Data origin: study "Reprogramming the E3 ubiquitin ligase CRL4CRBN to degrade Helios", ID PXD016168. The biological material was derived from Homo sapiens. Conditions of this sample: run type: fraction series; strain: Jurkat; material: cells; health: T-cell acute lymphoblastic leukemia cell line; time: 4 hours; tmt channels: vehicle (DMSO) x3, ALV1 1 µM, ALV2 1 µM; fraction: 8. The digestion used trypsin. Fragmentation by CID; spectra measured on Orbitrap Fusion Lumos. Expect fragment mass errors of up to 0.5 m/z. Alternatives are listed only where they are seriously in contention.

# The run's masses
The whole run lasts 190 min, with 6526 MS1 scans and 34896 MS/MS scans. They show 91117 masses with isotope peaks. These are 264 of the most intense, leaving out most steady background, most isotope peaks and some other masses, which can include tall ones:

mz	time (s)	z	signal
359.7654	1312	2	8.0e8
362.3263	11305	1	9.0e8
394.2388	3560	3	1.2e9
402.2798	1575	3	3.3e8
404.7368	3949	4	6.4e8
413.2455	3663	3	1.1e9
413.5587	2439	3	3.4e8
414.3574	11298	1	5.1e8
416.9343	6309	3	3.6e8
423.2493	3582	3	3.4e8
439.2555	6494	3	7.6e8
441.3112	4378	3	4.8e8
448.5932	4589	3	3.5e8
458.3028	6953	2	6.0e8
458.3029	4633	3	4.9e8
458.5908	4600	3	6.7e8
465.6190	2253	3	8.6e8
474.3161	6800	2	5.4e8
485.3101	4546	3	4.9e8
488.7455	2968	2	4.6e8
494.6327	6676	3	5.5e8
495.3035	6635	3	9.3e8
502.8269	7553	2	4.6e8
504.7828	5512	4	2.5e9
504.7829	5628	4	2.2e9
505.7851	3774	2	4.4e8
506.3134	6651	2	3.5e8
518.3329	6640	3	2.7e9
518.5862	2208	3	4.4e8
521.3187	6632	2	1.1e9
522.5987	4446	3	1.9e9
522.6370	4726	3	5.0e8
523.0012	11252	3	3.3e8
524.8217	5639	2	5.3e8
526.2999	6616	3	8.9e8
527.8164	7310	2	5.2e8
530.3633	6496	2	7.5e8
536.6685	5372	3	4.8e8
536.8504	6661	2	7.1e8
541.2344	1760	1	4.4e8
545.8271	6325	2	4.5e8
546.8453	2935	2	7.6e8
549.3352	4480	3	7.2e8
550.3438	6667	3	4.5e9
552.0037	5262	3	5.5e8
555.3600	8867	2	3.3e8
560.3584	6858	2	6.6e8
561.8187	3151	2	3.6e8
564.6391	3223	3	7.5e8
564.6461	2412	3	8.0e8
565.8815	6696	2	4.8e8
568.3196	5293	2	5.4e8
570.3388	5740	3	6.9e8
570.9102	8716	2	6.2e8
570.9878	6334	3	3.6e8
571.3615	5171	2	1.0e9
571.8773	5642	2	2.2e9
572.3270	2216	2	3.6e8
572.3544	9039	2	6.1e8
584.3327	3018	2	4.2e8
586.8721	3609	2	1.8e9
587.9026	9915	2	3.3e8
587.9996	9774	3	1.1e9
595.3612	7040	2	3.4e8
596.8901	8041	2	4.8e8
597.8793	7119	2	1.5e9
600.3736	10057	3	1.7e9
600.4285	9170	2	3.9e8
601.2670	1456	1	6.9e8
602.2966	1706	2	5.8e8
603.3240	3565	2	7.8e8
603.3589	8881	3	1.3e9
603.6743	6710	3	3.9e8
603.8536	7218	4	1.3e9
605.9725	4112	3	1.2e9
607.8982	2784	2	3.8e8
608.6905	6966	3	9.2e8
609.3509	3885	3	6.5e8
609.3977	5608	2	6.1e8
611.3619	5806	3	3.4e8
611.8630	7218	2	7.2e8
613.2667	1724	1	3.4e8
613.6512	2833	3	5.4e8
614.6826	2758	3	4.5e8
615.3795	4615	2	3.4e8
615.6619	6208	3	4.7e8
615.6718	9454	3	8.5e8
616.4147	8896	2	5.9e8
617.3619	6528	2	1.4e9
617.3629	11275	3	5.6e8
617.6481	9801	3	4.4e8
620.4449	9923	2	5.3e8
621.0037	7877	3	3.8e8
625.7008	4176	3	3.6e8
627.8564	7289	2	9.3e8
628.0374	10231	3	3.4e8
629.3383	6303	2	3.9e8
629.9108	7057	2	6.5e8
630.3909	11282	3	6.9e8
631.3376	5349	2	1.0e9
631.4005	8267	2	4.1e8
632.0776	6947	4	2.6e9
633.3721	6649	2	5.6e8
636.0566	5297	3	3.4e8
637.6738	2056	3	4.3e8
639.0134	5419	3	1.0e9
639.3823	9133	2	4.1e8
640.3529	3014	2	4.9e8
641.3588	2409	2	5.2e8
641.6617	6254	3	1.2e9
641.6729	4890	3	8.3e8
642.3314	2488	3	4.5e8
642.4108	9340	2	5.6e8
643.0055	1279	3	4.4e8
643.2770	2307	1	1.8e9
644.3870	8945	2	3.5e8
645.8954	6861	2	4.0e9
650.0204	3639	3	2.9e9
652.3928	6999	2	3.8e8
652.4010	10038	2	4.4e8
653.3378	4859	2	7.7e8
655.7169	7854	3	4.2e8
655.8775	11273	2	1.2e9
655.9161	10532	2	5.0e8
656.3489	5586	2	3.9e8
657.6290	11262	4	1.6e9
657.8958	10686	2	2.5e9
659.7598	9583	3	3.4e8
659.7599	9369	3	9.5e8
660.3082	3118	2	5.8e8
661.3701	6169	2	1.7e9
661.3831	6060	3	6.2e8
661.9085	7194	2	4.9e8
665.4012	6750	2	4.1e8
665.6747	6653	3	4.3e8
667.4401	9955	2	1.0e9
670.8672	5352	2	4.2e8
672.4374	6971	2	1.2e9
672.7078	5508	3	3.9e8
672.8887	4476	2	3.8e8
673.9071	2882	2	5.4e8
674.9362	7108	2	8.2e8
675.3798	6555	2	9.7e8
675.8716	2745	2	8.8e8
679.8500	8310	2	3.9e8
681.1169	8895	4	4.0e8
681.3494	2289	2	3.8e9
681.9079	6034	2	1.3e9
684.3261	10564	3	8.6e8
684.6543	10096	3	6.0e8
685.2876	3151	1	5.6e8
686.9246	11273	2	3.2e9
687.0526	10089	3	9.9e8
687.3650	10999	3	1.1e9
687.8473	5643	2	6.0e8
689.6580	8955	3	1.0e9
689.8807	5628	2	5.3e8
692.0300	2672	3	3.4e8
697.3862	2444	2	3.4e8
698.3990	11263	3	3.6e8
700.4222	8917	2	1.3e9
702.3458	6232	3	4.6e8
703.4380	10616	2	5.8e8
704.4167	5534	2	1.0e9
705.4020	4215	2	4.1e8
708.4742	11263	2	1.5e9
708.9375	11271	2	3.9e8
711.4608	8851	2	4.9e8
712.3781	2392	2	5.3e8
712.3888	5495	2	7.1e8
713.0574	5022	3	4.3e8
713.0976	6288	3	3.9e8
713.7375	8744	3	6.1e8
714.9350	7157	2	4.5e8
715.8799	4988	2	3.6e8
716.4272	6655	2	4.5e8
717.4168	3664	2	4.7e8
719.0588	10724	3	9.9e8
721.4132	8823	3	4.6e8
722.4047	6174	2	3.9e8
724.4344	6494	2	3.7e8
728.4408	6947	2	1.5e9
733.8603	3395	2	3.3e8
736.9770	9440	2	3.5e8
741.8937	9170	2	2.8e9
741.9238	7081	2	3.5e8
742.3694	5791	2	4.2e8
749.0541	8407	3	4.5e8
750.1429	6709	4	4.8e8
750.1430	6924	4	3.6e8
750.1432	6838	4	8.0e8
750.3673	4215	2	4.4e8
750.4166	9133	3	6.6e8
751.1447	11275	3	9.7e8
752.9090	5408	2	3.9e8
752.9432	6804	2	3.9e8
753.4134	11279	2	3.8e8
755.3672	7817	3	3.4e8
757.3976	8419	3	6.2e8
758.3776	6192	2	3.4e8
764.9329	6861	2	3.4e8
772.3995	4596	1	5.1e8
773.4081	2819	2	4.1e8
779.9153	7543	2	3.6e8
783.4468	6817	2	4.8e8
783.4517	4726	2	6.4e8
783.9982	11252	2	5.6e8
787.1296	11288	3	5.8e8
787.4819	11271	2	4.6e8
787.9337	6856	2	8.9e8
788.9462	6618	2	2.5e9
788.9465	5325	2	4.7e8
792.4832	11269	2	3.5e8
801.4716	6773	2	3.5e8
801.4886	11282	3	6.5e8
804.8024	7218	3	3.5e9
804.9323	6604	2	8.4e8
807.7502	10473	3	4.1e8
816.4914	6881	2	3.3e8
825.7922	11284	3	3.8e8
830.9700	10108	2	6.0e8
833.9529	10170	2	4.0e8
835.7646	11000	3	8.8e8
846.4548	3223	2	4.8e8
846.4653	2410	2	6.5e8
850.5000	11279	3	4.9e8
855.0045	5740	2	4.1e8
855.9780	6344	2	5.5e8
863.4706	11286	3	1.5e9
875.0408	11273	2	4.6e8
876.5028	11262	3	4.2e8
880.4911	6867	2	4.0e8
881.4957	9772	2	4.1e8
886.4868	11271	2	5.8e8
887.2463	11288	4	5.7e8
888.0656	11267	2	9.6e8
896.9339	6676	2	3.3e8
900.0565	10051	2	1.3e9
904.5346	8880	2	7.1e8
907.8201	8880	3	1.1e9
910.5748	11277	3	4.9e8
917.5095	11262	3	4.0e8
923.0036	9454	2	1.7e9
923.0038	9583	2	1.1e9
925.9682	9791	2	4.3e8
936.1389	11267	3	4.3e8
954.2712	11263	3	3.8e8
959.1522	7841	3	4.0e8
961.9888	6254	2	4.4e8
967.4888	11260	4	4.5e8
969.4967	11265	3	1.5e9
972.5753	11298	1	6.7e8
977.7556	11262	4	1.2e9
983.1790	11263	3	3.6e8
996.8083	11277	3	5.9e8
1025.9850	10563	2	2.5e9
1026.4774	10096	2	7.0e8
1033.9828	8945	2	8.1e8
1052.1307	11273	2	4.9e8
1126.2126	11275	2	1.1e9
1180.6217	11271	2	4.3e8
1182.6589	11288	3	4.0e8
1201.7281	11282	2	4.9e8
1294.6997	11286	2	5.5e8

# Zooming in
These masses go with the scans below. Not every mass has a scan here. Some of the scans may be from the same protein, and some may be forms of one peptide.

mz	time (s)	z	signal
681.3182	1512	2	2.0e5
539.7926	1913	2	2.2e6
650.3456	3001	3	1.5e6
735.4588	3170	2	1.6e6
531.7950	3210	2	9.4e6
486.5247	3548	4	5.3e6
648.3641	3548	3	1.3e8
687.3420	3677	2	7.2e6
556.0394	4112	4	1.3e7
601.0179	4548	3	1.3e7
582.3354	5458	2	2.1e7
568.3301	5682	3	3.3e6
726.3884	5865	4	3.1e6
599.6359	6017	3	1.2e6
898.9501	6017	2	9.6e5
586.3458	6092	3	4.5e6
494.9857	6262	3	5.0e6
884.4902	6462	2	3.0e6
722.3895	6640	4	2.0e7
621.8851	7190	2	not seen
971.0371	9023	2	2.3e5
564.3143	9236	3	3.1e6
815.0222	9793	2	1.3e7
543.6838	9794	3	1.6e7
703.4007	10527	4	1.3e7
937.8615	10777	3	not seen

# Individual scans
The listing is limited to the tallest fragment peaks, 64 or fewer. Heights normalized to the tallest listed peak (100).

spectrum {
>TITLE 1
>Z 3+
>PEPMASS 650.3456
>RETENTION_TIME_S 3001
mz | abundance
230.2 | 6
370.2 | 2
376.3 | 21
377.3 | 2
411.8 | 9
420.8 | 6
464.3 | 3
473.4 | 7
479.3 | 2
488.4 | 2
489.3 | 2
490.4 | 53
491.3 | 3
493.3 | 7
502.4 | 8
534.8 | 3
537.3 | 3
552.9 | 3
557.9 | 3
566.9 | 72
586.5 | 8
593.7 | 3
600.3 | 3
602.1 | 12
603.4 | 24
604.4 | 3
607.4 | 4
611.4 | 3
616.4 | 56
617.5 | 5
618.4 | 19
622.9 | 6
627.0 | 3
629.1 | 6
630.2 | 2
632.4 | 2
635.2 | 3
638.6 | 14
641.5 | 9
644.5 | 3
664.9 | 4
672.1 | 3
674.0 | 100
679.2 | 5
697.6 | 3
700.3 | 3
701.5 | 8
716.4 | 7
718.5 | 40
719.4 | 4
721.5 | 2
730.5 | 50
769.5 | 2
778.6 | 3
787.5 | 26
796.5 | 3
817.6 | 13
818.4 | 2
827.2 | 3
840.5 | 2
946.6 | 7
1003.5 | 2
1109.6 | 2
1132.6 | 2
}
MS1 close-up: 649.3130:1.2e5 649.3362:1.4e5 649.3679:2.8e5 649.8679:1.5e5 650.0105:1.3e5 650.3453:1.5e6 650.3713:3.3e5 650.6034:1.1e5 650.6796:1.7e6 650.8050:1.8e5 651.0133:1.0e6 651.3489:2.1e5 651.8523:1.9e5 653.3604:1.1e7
Best hit: (tmt)-PHM(ox)QTYEVDLNK(tmt)
Estimated probability: 99%
Protein: Succinate dehydrogenase [ubiquinone] iron-sulfur subunit, mitochondrial (SDHB, P21912)
Matched peaks: y1 (376.3); y2 (490.4); y3 (603.4); y4 (718.5); y5 (817.6); y6 (946.6); y7 (1109.6); b2 (464.3); b3 (611.4); b4^2 (370.2); b5 (840.5); b6 (1003.5); b6^2 (502.4); b7 (1132.6); b7^2 (566.9); b8^2 (616.4); b9^2 (674.0); b10^2 (730.5); b11^2 (787.5); y4-17 (701.5); b5-18^2 (411.8); y1 13C (377.3); y2 13C (491.3); y3 13C (604.4); y4 13C (719.4); y5 13C (818.4)

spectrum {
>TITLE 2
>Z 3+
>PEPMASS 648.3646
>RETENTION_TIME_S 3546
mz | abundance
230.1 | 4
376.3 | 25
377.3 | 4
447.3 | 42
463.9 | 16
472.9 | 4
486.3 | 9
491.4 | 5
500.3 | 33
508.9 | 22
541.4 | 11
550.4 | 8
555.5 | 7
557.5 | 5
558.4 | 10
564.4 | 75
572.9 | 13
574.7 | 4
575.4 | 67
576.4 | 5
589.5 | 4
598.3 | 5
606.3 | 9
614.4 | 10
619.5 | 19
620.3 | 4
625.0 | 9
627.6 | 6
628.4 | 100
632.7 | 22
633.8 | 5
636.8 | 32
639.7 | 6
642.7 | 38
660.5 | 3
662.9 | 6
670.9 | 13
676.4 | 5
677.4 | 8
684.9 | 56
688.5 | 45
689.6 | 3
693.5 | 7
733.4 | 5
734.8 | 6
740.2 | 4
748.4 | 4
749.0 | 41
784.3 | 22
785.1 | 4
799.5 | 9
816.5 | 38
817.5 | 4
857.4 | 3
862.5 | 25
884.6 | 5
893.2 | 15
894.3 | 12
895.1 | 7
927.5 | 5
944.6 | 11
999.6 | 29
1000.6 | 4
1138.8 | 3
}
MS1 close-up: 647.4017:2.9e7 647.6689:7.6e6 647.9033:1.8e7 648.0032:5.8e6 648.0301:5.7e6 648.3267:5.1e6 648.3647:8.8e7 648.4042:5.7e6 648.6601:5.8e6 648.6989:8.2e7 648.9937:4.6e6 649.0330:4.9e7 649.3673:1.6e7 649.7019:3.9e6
Best hit: (tmt)-FLENEHQQLQAK(tmt)
Estimated probability: 99%
Protein: TRAF3-interacting JNK-activating modulator (TRAF3IP3, Q9Y228)
Matched peaks: y1 (376.3); y2 (447.3); y3 (575.4); y4 (688.5); y5 (816.5); y6 (944.6); y6^2 (472.9); y7^2 (541.4); y8^2 (606.3); y9^2 (662.9); b1 (377.3); b4 (733.4); b5 (862.5); b6 (999.6); b6^2 (500.3); b7^2 (564.4); b8^2 (628.4); b9^2 (684.9); b10^2 (749.0); y3-18 (557.5); y3-17 (558.4); y5-17 (799.5); b6-18^2 (491.4); b7-18^2 (555.5); b3 or b8-18^2 (619.5); y11^2 or b11^2 (784.3); precursor-18^3 (642.7); y3 13C (576.4); y4 13C (689.6); y5 13C (817.5); b6 13C (1000.6)

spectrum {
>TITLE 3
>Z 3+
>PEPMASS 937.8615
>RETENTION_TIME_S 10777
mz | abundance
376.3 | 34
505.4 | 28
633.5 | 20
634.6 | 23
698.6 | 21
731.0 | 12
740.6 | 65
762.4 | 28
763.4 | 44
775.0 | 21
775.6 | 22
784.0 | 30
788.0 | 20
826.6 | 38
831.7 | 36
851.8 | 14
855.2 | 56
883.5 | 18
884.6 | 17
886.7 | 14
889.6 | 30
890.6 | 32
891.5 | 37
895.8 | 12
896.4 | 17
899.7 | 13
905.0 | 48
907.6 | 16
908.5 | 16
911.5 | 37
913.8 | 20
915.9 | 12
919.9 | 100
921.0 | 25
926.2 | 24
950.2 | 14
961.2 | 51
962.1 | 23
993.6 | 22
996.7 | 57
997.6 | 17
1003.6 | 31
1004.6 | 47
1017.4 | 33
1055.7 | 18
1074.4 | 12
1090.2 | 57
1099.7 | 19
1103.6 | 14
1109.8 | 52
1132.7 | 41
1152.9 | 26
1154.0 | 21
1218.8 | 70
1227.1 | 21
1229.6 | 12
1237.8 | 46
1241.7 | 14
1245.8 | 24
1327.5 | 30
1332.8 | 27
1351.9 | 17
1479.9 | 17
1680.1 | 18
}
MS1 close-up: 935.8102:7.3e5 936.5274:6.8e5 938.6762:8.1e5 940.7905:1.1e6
Best hit: (tmt)-VQQLQGLLQNQSLQ(deam)LQEQEK(tmt)
Estimated probability: 65%
Not ruled out: (tmt)-VQQLQGLLQNQSLQLQ(deam)EQEK(tmt) (confidence 25%)
The site of the modification is ambiguous.
Protein: TRAF3-interacting JNK-activating modulator (TRAF3IP3, Q9Y228)
Matched peaks for the leading candidate: y1 (376.3); y2 (505.4); y3 (633.5); y4 (762.4); y5 (890.6); y6 (1003.6); y7 (1132.7); y8 (1245.8); y9 (1332.8); y10^2 (731.0); y11^2 (788.0); y15^2 (993.6); b4 (698.6); b5 (826.6); b6 (883.5); b7 (996.7); b8 (1109.8); b9 (1237.8); b10 (1351.9); b11 (1479.9); b11^2 (740.6); b12^2 (784.0); b13 (1680.1); b14^2 (905.0); b17^2 (1090.2); b19^2 (1218.8); y13-18^2 (899.7); b12-18^2 (775.0); b13-18^2 (831.7); b7 13C (997.6)

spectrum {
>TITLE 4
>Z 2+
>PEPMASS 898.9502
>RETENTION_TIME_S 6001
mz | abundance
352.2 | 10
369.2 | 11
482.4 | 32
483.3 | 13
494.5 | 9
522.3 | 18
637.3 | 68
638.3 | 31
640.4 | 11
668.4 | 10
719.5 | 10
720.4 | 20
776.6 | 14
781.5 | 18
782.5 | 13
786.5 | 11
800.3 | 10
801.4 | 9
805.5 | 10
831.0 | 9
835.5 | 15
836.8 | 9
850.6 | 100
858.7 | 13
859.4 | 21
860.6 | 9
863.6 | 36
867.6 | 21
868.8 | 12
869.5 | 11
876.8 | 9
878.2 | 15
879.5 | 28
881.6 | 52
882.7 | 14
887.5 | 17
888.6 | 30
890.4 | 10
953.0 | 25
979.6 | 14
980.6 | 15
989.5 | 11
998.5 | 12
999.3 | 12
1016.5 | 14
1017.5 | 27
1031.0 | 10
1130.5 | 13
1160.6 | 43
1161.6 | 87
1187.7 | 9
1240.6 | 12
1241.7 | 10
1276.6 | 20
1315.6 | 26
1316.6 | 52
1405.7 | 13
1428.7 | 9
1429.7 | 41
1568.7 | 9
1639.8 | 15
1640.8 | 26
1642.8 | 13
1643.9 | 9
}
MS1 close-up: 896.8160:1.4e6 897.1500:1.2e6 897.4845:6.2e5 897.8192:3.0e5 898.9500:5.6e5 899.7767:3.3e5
Best hit: (tmt)-YEDYSELGELPPR
Estimated probability: 99%
Protein: TBC1 domain family member 1 (TBC1D1, Q86TI0)
Matched peaks: y3 (369.2); y4 (482.4); y6 (668.4); y7 (781.5); y10 (1160.6); b2 (522.3); b3 (637.3); b4 (800.3); b5 (887.5); b6 (1016.5); b9 (1315.6); b10 (1428.7); y9-18 (979.6); b5-18 (869.5); b6-18 (998.5); a5 (859.4); y4 13C (483.3); b3 13C (638.3)

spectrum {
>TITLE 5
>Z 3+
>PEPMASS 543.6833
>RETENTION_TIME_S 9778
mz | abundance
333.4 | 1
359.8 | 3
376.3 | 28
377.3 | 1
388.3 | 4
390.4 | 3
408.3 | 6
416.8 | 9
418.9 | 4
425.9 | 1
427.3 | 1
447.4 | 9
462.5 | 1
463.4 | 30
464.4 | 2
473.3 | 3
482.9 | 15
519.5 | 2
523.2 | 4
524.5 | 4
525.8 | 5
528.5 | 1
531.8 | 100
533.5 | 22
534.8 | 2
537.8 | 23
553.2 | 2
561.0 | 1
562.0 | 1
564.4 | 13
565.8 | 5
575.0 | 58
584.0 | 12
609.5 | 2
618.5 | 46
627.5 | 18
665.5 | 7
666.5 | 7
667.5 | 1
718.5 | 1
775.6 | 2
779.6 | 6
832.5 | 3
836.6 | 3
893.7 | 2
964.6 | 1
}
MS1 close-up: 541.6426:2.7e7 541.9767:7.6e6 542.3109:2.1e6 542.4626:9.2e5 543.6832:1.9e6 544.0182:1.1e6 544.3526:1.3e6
Best hit: (tmt)-IPLLIGGATTSK(tmt)
Estimated probability: 99%
Protein: Methionine synthase (MTR, Q99707)
Matched peaks: y1 (376.3); y2 (463.4); y3 (564.4); y4 (665.5); b5 (779.6); b6 (836.6); b6^2 (418.9); b7 (893.7); b7^2 (447.4); b9^2 (533.5); b10^2 (584.0); b11^2 (627.5); y6-18 (775.6); y6-18^2 (388.3); y7-18 (832.5); y7-18^2 (416.8); y8-18^2 (473.3); b9-18^2 (524.5); b10-18^2 (575.0); b11-18^2 (618.5); precursor-18^3 (537.8); y1 13C (377.3); y2 13C (464.4)

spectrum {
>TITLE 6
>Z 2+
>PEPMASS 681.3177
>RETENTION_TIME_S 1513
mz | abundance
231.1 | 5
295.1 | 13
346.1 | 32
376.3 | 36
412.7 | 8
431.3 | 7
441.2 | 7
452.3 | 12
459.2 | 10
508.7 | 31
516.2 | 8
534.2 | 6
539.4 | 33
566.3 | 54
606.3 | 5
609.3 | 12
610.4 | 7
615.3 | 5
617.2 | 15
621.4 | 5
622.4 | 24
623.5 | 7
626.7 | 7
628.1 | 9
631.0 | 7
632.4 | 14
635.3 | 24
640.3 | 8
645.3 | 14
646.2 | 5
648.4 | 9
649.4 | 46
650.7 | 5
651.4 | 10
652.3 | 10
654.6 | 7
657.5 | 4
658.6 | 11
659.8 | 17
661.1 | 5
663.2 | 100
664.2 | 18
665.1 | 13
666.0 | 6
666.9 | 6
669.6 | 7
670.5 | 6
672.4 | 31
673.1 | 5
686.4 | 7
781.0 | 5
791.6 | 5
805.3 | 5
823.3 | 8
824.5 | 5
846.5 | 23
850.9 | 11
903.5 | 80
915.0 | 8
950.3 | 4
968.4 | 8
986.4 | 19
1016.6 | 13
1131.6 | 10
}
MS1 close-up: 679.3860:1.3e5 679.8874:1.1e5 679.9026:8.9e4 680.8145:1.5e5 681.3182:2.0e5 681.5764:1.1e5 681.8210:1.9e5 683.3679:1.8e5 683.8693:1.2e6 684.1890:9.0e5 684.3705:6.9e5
Best hit: TEDLGC(cam)M(ox)YK(tmt)
Estimated probability: 99%
Protein: Cullin-3 (CUL3, Q13618)
Matched peaks: y1 (376.3); y2 (539.4); y3 (686.4); y4 (846.5); y5 (903.5); y5^2 (452.3); y6 (1016.6); y6^2 (508.7); y7 (1131.6); y7^2 (566.3); y8^2 (631.0); b2 (231.1); b3 (346.1); b4 (459.2); b5 (516.2); b7 (823.3); b8 (986.4); b4-18 (441.2); b7-18 (805.3); b8-18 (968.4); a4 (431.3); precursor-18^2 (672.4)

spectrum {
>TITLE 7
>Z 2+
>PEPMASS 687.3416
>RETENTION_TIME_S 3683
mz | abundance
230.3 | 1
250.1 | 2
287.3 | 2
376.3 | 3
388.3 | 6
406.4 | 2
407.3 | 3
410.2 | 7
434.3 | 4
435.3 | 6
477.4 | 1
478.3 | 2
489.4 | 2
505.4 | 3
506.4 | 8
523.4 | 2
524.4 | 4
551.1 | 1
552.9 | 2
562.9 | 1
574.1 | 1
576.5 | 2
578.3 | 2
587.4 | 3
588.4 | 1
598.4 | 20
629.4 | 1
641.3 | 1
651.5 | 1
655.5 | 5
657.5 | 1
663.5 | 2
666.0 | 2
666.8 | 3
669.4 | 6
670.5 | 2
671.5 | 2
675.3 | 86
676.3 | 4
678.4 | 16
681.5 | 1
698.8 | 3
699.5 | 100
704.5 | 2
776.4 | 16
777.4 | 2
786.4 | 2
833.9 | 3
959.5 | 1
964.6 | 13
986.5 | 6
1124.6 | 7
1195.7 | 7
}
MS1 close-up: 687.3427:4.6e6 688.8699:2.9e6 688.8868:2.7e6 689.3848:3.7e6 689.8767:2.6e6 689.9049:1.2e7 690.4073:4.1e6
Best hit: (tmt)-GTPLTPPAC(cam)AC(cam)
Estimated probability: 99%
Protein: Serine/threonine-protein kinase Nek9 (NEK9, Q8TD19)
Matched peaks: y2 (250.1); y3 (410.2); y6 (675.3); y7 (776.4); y9 (986.5); b1 (287.3); b2 (388.3); b4 (598.4); b5 (699.5); b8 (964.6); b9 (1124.6); b10 (1195.7); b5-18 (681.5); precursor-18^2 (678.4); y6 13C (676.3); y7 13C (777.4)

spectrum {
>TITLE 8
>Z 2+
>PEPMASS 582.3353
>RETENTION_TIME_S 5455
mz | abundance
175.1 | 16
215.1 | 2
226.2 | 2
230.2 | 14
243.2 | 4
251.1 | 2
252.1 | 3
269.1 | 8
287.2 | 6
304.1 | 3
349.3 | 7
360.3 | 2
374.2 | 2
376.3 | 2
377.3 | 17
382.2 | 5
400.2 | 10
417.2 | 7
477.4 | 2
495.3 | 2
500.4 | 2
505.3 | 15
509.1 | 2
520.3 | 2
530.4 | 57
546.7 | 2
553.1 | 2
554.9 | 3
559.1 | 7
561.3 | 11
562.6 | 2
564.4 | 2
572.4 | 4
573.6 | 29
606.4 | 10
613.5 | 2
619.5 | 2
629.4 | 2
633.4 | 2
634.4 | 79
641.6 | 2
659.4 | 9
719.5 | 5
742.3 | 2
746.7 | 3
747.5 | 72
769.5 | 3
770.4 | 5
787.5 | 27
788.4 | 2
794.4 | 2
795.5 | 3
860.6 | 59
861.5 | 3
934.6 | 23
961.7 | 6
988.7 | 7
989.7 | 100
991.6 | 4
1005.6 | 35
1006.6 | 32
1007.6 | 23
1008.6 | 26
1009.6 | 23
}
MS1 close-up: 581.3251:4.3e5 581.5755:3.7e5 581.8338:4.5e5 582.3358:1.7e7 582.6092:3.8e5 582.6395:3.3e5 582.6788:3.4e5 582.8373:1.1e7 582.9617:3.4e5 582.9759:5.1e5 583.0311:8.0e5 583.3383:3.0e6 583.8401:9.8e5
Best hit: (tmt)-FQEILER
Estimated probability: 99%
Protein: T-complex protein 11-like protein 1 (TCP11L1, Q9NUJ3)
Matched peaks: y1 (175.1); y2 (304.1); y3 (417.2); y4 (530.4); y5 (659.4); y6 (787.5); b1 (377.3); b2 (505.3); b3 (634.4); b4 (747.5); b5 (860.6); b6 (989.7); y2-17 (287.2); y3-17 (400.2); y6-18 (769.5); y6-17 (770.4); a1 (349.3); a2 (477.4); a3 (606.4); a4 (719.5); precursor-18^2 (573.6); y6 13C (788.4); b5 13C (861.5)

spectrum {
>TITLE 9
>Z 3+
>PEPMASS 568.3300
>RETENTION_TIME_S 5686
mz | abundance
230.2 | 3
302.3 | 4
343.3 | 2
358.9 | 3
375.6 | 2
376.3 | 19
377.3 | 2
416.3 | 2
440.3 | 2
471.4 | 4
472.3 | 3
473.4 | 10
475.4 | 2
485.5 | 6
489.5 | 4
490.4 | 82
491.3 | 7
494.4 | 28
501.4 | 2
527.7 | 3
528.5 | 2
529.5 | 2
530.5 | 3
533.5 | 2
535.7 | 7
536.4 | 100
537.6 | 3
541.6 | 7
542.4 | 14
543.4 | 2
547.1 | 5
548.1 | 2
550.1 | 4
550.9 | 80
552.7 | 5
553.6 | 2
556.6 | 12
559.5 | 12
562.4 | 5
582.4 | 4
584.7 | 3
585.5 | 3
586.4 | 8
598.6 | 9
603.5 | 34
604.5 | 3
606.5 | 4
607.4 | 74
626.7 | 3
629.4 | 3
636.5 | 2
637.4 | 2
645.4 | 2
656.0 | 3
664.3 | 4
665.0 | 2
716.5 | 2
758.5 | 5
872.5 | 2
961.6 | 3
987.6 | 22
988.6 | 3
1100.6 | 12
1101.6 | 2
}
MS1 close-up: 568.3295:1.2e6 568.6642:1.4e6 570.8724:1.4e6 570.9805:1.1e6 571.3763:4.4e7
Best hit: (tmt)-LQASENDLLNK(tmt)
Estimated probability: 99%
Protein: TBC1 domain family member 1 (TBC1D1, Q86TI0)
Matched peaks: y1 (376.3); y2 (490.4); y3 (603.5); y3^2 (302.3); y4 (716.5); y4^2 (358.9); b1 (343.3); b2 (471.4); b3 (542.4); b4 (629.4); b5 (758.5); b6 (872.5); b7 (987.6); b7^2 (494.4); b8 (1100.6); b8^2 (550.9); b9^2 (607.4); y3-17 (586.4); b9-18^2 (598.6); y6^2 or y2-17 (473.4); y1 13C (377.3); y2 13C (491.3); b3 13C (543.4); y3 13C (604.5); b7 13C (988.6); b8 13C (1101.6)

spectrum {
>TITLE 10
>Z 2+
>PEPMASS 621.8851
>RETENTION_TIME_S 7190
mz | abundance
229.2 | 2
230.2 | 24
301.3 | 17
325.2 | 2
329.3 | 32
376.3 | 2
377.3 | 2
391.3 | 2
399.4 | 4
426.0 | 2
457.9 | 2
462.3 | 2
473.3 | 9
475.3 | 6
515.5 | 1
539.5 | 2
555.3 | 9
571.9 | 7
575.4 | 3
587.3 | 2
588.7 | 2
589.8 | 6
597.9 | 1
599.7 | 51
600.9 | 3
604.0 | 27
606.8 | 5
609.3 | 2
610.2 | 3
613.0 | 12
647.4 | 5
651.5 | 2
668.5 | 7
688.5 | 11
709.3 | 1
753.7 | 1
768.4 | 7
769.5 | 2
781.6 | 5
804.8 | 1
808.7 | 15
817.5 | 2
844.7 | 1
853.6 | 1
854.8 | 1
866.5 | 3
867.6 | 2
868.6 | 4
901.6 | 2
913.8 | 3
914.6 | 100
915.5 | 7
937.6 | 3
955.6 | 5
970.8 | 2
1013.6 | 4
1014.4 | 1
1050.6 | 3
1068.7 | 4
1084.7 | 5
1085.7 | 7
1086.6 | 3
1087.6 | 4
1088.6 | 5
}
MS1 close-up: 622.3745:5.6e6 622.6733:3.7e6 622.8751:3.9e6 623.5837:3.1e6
Best hit: (tmt)-VPEIISSIR
Estimated probability: 99%
Protein: TBC1 domain family member 1 (TBC1D1, Q86TI0)
Matched peaks: y4 (462.3); y5 (575.4); y6 (688.5); y8 (914.6); b1 (329.3); b3 (555.3); b4 (668.5); b5 (781.6); b6 (868.6); b7 (955.6); b8 (1068.7); b7-18 (937.6); b8-18 (1050.6); a1 (301.3); precursor-18^2 (613.0); y8 13C (915.5)

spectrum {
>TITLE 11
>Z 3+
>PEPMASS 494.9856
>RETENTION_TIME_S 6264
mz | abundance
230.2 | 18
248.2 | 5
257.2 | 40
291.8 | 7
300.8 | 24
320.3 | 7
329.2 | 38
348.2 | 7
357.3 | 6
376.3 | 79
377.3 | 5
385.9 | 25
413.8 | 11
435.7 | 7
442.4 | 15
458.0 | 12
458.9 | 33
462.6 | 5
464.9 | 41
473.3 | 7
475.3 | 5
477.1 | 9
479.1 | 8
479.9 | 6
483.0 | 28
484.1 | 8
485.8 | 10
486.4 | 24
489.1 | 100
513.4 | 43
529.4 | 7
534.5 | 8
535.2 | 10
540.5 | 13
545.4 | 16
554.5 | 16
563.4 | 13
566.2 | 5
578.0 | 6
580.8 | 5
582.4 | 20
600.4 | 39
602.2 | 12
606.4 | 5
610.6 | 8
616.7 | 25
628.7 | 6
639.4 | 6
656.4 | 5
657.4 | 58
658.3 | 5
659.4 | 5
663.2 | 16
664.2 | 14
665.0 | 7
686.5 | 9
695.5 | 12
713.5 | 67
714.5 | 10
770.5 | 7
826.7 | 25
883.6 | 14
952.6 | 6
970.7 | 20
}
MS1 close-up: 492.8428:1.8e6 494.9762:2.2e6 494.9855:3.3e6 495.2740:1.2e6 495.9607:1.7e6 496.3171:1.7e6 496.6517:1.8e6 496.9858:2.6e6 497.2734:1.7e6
Best hit: (tmt)-VALSLLGSHK(tmt)
Estimated probability: 99%
Protein: TBC1 domain family member 1 (TBC1D1, Q86TI0)
Matched peaks: y1 (376.3); y4 (657.4); y5 (770.5); y9^2 (578.0); b1 (329.2); b5 (713.5); b5^2 (357.3); b6 (826.7); b6^2 (413.8); b9^2 (554.5); y4-18 (639.4); b5-18 (695.5); b5-18^2 (348.2); b9-18^2 (545.4); y2^2 or b3^2 (257.2); y3^2 or b4^2 (300.8); y5^2 or y9^3 (385.9); y6^2 or b7^2 (442.4); y7^2 or b8^2 (485.8); y2 or b3 (513.4); b4-18 or y3-18 (582.4); y3 or b4 (600.4); y6 or b7 (883.6); b8 or y7 (970.7); precursor-18^3 (489.1); y1 13C (377.3); y4 13C (658.3); b5 13C (714.5)

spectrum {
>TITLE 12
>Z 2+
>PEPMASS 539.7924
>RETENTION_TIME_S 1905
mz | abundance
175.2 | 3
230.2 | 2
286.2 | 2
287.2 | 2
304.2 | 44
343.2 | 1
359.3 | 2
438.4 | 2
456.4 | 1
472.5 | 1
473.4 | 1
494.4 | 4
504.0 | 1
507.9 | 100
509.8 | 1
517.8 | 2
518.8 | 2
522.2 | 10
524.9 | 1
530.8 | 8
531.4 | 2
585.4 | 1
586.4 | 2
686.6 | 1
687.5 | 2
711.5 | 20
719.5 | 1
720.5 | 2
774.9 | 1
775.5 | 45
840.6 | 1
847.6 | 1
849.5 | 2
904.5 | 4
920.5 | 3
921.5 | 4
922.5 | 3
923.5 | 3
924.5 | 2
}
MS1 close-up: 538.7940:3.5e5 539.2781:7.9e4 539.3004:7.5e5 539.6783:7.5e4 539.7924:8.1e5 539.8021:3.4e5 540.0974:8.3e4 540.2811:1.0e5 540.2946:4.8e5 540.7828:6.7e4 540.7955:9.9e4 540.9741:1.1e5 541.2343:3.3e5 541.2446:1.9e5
Best hit: (tmt)-LLM(ox)GDER
Estimated probability: 99%
Protein: Corepressor interacting with RBPJ 1 (CIR1, Q86X95)
Matched peaks: y1 (175.2); y2 (304.2); b5 (775.5); b6 (904.5); precursor-18^2 (530.8)

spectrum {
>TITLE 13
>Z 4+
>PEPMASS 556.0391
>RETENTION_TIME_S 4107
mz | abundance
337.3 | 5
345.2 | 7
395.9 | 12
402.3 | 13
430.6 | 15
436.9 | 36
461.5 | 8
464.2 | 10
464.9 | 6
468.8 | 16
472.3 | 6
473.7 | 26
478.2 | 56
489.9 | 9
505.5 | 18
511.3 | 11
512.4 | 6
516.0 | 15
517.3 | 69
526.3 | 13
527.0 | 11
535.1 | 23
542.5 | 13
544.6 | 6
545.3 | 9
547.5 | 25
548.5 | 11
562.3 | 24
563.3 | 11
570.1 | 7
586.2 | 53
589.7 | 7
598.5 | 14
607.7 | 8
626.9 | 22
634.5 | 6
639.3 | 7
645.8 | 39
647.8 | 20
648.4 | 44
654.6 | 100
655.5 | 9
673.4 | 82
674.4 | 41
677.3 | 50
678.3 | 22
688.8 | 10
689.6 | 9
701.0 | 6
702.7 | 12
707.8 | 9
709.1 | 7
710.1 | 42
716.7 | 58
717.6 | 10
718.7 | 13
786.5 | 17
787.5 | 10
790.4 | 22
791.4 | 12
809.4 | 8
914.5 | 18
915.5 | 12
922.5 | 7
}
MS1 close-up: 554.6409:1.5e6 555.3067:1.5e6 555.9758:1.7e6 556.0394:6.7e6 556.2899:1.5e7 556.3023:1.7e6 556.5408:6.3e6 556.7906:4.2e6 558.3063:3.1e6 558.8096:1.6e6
Best hit: (tmt)-LSQDLQHSGVHLDC(cam)GGLR
Estimated probability: 99%
Protein: Transcription factor Gibbin (AHDC1, Q5TGY3)
Matched peaks: y3 (345.2); y5 (562.3); y6 (677.3); y7 (790.4); y7^2 (395.9); y10^2 (542.5); y11^2 (586.2); y12^2 (654.6); y12^3 (436.9); y13^2 (718.7); y14^3 (517.3); b4 (673.4); b5 (786.5); b6 (914.5); b7^2 (526.3); b9^2 (598.5); b10^2 (647.8); b11^2 (716.7); b11^3 (478.2); y4 or a2 (402.3); y5 13C (563.3); b4 13C (674.4); y6 13C (678.3); b5 13C (787.5); y7 13C (791.4); b6 13C (915.5)

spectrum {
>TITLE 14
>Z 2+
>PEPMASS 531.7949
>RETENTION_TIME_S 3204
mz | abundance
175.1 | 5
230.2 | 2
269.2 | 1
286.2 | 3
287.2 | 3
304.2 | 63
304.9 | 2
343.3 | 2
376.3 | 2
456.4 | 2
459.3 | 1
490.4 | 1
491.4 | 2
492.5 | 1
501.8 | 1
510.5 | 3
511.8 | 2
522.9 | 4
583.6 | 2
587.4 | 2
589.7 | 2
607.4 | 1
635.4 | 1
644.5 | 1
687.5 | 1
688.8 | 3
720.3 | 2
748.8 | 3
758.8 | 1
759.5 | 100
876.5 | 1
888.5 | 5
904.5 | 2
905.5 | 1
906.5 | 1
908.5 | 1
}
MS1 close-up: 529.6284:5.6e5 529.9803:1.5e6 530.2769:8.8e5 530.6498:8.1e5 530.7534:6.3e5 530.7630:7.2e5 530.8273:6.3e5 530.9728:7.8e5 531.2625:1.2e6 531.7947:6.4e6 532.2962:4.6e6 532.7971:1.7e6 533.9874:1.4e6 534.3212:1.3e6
Relative to scan 12, this peptide measures about 16.00 Da lighter. Shared peaks include scan 12's y1 and y2. Moved by the same mass: scan 12's b5 to 759.5, b6 to 888.5.
Best hit: (tmt)-LLMGDER
Estimated probability: 99%
Protein: Corepressor interacting with RBPJ 1 (CIR1, Q86X95)
Matched peaks: y1 (175.1); y2 (304.2); y6 (720.3); b1 (343.3); b2 (456.4); b3 (587.4); b5 (759.5); b6 (888.5); y2-18 (286.2); precursor-18^2 (522.9)

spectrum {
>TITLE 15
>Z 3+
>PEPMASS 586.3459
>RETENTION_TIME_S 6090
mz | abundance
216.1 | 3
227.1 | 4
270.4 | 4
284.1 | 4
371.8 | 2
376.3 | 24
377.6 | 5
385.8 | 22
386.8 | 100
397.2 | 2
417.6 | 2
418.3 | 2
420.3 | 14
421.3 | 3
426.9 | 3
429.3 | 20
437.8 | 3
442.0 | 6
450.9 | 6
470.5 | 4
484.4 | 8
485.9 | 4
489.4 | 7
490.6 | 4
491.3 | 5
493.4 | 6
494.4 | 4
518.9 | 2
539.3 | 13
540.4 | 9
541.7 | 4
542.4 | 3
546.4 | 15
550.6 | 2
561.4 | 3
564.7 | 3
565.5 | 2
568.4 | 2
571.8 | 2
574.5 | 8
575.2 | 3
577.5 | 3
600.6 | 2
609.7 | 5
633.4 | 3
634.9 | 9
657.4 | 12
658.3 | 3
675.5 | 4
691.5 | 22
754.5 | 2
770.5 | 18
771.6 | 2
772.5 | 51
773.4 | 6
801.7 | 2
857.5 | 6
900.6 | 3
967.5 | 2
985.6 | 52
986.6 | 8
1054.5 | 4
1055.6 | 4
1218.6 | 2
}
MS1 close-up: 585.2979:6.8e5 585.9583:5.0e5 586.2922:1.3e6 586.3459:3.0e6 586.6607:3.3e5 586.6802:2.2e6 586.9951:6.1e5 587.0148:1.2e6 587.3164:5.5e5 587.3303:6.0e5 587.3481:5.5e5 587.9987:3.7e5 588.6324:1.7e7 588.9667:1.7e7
Best hit: (tmt)-ALQDLSQPEGLK(tmt)
Estimated probability: 99%
Protein: Methionine synthase (MTR, Q99707)
Matched peaks: y1 (376.3); y2 (489.4); y3 (546.4); y4 (675.5); y5 (772.5); y5^2 (386.8); y6 (900.6); y6^2 (450.9); b4 (657.4); b5 (770.5); b5^2 (385.8); b6 (857.5); b6^2 (429.3); b7 (985.6); b7^2 (493.4); b10^2 (634.9); b11^2 (691.5); b6-18^2 (420.3); b7-18 (967.5); b7-18^2 (484.4); b4 13C (658.3); b5 13C (771.6); y5 13C (773.4); b7 13C (986.6)

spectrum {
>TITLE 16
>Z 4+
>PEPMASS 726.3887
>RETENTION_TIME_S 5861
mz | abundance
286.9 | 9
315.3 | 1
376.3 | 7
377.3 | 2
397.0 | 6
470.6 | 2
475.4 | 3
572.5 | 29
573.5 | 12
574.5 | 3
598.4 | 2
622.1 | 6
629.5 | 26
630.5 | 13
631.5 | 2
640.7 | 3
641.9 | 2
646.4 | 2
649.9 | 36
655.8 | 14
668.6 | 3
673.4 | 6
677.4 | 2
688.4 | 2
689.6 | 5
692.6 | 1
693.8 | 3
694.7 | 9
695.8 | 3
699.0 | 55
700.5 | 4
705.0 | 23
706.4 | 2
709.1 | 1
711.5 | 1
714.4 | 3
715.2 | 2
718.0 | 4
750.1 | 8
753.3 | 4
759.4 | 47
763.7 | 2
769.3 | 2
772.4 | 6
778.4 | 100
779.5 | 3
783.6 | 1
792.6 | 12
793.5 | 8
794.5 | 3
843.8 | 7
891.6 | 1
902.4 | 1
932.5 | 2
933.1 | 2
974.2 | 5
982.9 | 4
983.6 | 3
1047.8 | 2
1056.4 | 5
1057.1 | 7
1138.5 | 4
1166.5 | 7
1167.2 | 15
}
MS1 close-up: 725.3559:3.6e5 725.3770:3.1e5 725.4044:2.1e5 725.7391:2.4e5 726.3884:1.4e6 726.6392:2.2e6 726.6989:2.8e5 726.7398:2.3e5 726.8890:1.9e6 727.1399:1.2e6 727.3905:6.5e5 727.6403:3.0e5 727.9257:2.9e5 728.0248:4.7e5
Best hit: (tmt)-QLTLQHHM(ox)GSADLNATFYGPVK(tmt)
Estimated probability: 99%
Protein: Cullin-3 (CUL3, Q13618)
Matched peaks: y1 (376.3); y2 (475.4); y4 (629.5); y5 (792.6); y3^2 or b3^2 (286.9); y3 or b3 (572.5); y1 13C (377.3); y4 13C (630.5)

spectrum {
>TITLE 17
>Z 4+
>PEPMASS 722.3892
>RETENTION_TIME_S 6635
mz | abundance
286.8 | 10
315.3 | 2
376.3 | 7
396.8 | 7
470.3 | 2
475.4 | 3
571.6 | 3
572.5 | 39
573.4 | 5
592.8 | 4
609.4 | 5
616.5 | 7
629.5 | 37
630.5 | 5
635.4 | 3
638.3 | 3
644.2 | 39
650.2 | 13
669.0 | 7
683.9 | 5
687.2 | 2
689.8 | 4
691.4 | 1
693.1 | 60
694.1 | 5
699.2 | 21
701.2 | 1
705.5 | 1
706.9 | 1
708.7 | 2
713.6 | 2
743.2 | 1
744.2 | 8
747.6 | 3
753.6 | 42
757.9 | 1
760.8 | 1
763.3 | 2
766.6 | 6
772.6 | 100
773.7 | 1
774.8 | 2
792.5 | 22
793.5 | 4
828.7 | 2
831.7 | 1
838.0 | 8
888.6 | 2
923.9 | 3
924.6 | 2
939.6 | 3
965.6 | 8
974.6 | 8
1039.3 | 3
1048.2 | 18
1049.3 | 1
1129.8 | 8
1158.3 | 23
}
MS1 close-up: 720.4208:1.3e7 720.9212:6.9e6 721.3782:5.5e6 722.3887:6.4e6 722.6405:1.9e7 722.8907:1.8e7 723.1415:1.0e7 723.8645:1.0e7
Compared with scan 16, the neutral mass is about 16.00 Da lighter. The peaks in common include that scan's y1, y2, y4 and y5.
Best hit: (tmt)-QLTLQHHMGSADLNATFYGPVK(tmt)
Estimated probability: 99%
Protein: Cullin-3 (CUL3, Q13618)
Matched peaks: y1 (376.3); y2 (475.4); y3 (572.5); y4 (629.5); y4^2 (315.3); y5 (792.5); y5^2 (396.8); y6 (939.6); y6^2 (470.3); b9^2 (638.3); b14^2 (888.6); b15^2 (923.9); b16^2 (974.6); b16^3 (650.2); b17^2 (1048.2); b17^3 (699.2); b18^2 (1129.8); b18^3 (753.6); b16-18^2 (965.6); b17-18^2 (1039.3); y3^2 or b3^2 (286.8); y19^3 or b19^3 (772.6); y19^2 or b19^2 (1158.3); y3 13C (573.4); y4 13C (630.5); y5 13C (793.5)

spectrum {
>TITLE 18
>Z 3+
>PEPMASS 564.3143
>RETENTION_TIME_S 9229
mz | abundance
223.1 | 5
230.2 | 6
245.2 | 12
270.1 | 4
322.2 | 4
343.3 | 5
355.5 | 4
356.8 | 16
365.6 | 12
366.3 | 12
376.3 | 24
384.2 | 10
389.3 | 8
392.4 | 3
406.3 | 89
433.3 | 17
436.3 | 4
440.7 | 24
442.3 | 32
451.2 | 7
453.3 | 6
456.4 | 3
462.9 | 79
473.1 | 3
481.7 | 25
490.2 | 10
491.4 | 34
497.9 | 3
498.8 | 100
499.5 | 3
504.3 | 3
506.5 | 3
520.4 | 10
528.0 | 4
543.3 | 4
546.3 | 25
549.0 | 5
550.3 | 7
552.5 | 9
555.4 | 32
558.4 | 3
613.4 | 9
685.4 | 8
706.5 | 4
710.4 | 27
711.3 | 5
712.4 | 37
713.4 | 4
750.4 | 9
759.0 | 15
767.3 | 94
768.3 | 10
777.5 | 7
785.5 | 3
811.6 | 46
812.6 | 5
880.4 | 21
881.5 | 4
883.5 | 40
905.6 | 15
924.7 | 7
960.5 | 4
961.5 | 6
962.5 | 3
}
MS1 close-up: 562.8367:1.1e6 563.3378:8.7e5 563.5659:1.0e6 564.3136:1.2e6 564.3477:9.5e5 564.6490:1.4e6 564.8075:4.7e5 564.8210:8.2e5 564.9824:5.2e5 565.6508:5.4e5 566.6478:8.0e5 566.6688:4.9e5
Best hit: (tmt)-NIVGVVLGC(cam)NNFR
Estimated probability: 99%
Protein: Methionine synthase (MTR, Q99707)
Matched peaks: y2 (322.2); y3 (436.3); y4 (550.3); y5 (710.4); y6 (767.3); y6^2 (384.2); y7 (880.4); y7^2 (440.7); y8^2 (490.2); b4 (613.4); b5 (712.4); b5^2 (356.8); b6 (811.6); b6^2 (406.3); b7 (924.7); b7^2 (462.9); b8^2 (491.4); b11^2 (685.4); b12^2 (759.0); y5 13C (711.3); b5 13C (713.4); y6 13C (768.3); b6 13C (812.6); y7 13C (881.5)

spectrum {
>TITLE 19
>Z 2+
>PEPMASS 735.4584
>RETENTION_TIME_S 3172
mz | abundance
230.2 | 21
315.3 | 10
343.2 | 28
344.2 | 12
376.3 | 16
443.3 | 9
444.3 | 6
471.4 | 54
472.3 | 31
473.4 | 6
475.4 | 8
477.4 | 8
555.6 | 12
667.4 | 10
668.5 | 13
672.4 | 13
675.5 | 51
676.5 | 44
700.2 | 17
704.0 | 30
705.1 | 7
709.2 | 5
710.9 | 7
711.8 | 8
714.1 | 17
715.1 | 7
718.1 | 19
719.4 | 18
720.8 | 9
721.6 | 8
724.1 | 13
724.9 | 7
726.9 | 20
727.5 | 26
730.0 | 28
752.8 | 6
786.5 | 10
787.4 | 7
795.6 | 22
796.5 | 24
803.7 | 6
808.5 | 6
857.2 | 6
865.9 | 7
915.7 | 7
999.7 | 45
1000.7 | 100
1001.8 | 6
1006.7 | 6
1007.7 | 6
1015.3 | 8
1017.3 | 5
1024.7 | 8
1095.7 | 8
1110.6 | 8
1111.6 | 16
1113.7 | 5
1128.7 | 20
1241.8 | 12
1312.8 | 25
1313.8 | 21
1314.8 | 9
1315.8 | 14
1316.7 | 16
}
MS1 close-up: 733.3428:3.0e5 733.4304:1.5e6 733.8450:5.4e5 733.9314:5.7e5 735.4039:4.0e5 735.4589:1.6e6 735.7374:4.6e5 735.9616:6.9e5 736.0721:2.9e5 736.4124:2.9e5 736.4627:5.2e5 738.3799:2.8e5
Best hit: (tmt)-LQPVQPTTK(tmt)
Estimated probability: 99%
Protein: Zinc finger SWIM domain-containing protein 3 (ZSWIM3, Q96MP5)
Matched peaks: y1 (376.3); y2 (477.4); y4 (675.5); y7 (999.7); b1 (343.2); b2 (471.4); b4 (667.4); b5 (795.6); y5-17 (786.5); y8-17 (1110.6); a1 (315.3); a2 (443.3)

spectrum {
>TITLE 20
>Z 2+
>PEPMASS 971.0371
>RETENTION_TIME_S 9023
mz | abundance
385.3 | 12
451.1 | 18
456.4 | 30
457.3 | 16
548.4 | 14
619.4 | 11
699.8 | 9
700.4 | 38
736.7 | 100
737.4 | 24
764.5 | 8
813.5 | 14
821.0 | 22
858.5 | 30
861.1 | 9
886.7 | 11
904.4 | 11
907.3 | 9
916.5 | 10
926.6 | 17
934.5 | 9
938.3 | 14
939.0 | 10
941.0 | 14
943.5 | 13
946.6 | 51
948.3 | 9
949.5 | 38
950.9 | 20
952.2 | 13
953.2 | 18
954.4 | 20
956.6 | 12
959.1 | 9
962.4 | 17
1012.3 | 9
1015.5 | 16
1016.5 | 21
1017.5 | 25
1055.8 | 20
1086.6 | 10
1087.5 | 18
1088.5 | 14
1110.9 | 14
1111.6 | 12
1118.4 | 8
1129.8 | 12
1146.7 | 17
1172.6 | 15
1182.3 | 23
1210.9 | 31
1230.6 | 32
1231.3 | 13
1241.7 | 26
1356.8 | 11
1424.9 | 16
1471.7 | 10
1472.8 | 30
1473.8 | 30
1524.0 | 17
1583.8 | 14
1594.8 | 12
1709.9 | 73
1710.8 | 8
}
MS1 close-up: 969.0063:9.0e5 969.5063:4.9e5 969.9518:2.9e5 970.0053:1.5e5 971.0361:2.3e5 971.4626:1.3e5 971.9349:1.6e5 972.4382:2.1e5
Best hit: (tmt)-QNLDLLEQLQVAN(deam)GR
Estimated probability: 98%
Protein: TBC1 domain family member 1 (TBC1D1, Q86TI0)
Matched peaks: y9 (1015.5); y11 (1241.7); y12 (1356.8); y14 (1583.8); b4 (700.4); b5 (813.5); b6 (926.6); b7 (1055.8); b10 (1424.9); b11 (1524.0); b12 (1594.8); b13 (1709.9); y10-17 (1111.6); b13 13C (1710.8)

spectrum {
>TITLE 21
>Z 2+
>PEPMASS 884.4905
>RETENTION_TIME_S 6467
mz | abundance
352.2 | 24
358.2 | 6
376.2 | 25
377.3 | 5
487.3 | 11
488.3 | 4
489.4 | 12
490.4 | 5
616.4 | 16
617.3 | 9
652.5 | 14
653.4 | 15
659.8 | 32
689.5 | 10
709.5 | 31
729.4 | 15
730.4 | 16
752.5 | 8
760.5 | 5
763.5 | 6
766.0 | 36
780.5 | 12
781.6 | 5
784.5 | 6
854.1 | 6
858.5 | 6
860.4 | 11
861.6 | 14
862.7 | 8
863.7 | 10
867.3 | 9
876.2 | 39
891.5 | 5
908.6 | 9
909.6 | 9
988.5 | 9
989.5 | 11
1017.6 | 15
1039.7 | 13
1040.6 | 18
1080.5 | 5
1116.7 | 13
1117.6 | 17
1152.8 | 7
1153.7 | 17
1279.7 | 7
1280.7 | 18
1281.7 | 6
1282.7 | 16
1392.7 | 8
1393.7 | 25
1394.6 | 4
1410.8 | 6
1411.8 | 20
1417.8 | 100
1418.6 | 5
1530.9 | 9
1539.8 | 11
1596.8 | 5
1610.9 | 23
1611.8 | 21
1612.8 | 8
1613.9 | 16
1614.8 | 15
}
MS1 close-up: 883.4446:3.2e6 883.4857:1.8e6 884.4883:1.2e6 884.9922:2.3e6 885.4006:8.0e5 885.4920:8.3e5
Best hit: (tmt)-QEELMQQYLK(tmt)
Estimated probability: 99%
Protein: Corepressor interacting with RBPJ 1 (CIR1, Q86X95)
Matched peaks: y1 (376.2); y2 (489.4); y3 (652.5); y4 (780.5); y5 (908.6); y6 (1039.7); y7 (1152.8); y9 (1410.8); b1 (358.2); b2 (487.3); b3 (616.4); b4 (729.4); b5 (860.4); b6 (988.5); b7 (1116.7); b8 (1279.7); y4-17 (763.5); y5-17 (891.5); y9-17 (1393.7); y1 13C (377.3); b2 13C (488.3); y2 13C (490.4); y4 13C (781.6); y9-17 13C (1394.6)

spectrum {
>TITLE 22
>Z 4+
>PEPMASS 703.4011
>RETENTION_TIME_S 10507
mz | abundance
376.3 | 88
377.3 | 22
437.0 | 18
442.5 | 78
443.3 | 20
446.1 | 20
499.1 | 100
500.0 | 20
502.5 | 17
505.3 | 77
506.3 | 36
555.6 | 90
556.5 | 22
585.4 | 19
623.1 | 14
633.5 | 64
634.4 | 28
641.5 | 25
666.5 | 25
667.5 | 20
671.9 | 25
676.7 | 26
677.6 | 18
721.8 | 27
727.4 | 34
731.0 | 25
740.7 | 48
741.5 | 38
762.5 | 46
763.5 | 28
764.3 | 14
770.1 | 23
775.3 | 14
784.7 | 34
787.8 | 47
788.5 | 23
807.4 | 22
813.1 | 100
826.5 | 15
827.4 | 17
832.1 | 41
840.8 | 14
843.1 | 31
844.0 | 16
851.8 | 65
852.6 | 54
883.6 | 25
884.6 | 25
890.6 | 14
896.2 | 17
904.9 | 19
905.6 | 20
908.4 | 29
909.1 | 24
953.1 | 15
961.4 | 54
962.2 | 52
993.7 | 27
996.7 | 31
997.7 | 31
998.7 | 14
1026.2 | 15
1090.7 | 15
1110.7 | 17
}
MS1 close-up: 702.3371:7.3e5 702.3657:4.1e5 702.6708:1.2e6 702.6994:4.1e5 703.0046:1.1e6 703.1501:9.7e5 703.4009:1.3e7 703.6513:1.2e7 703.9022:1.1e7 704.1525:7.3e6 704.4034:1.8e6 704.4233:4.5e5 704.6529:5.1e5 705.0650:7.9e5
Best hit: (tmt)-VQQLQGLLQNQSLQLQEQEK(tmt)
Estimated probability: 99%
Protein: TRAF3-interacting JNK-activating modulator (TRAF3IP3, Q9Y228)
Matched peaks: y1 (376.3); y2 (505.3); y3 (633.5); y4 (762.5); y5 (890.6); y6^2 (502.5); y8^2 (623.1); y9^2 (666.5); y11^2 (787.8); y12^2 (851.8); y13^2 (908.4); b3 (585.4); b5 (826.5); b6 (883.6); b7 (996.7); b10^2 (676.7); b11^2 (740.7); b13^2 (840.8); b15^2 (961.4); y1 13C (377.3); y3 13C (634.4); y4 13C (763.5)

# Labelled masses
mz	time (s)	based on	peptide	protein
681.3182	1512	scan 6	TEDLGC(cam)M(ox)YK(tmt)	CUL3
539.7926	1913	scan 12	(tmt)-LLM(ox)GDER	CIR1
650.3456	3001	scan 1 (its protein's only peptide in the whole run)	(tmt)-PHM(ox)QTYEVDLNK(tmt)	SDHB (rests on one peptide)
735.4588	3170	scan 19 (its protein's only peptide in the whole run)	(tmt)-LQPVQPTTK(tmt)	ZSWIM3 (rests on one peptide)
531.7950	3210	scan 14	(tmt)-LLMGDER	CIR1
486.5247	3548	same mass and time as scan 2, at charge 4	(tmt)-FLENEHQQLQAK(tmt)	TRAF3IP3
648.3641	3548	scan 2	(tmt)-FLENEHQQLQAK(tmt)	TRAF3IP3
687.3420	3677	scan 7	(tmt)-GTPLTPPAC(cam)AC(cam)	NEK9
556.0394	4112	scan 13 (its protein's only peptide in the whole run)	(tmt)-LSQDLQHSGVHLDC(cam)GGLR	AHDC1 (rests on one peptide)
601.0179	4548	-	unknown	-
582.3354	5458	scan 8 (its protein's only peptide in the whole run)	(tmt)-FQEILER	TCP11L1 (rests on one peptide)
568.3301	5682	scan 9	(tmt)-LQASENDLLNK(tmt)	TBC1D1
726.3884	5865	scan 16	(tmt)-QLTLQHHM(ox)GSADLNATFYGPVK(tmt)	CUL3
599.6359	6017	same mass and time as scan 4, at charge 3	(tmt)-YEDYSELGELPPR	TBC1D1
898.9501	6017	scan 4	(tmt)-YEDYSELGELPPR	TBC1D1
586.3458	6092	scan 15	(tmt)-ALQDLSQPEGLK(tmt)	MTR
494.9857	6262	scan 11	(tmt)-VALSLLGSHK(tmt)	TBC1D1
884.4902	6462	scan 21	(tmt)-QEELMQQYLK(tmt)	CIR1
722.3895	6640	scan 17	(tmt)-QLTLQHHMGSADLNATFYGPVK(tmt)	CUL3
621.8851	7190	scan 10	(tmt)-VPEIISSIR	TBC1D1
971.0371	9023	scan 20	(tmt)-QNLDLLEQLQVAN(deam)GR	TBC1D1
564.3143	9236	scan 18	(tmt)-NIVGVVLGC(cam)NNFR	MTR
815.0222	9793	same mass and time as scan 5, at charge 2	(tmt)-IPLLIGGATTSK(tmt)	MTR
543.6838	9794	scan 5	(tmt)-IPLLIGGATTSK(tmt)	MTR
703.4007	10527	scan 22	(tmt)-VQQLQGLLQNQSLQLQEQEK(tmt)	TRAF3IP3
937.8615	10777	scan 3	(tmt)-VQQLQGLLQNQSLQ(deam)LQEQEK(tmt) (site uncertain)	TRAF3IP3

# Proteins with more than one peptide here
- Scans 2, 3 and 22: 2 peptides of TRAF3-interacting JNK-activating modulator (TRAF3IP3, Q9Y228). These scans cover residues 366-377 and 413-432 of its 551 residues.
- Scans 4, 9, 10, 11 and 20: 5 peptides of TBC1 domain family member 1 (TBC1D1, Q86TI0). These scans cover residues 140-148, 682-694, 744-754, 1001-1010 and 1093-1107 of its 1168 residues.
- Scans 5, 15 and 18: 3 peptides of Methionine synthase (MTR, Q99707). These scans cover residues 4-15, 790-802 and 854-865 of its 1265 residues.
- Scans 6, 16 and 17: 2 peptides of Cullin-3 (CUL3, Q13618). These scans cover residues 293-301 and 547-568 of its 768 residues.
- Scans 12, 14 and 21: 2 peptides of Corepressor interacting with RBPJ 1 (CIR1, Q86X95). These scans cover residues 39-48 and 57-63 of its 450 residues.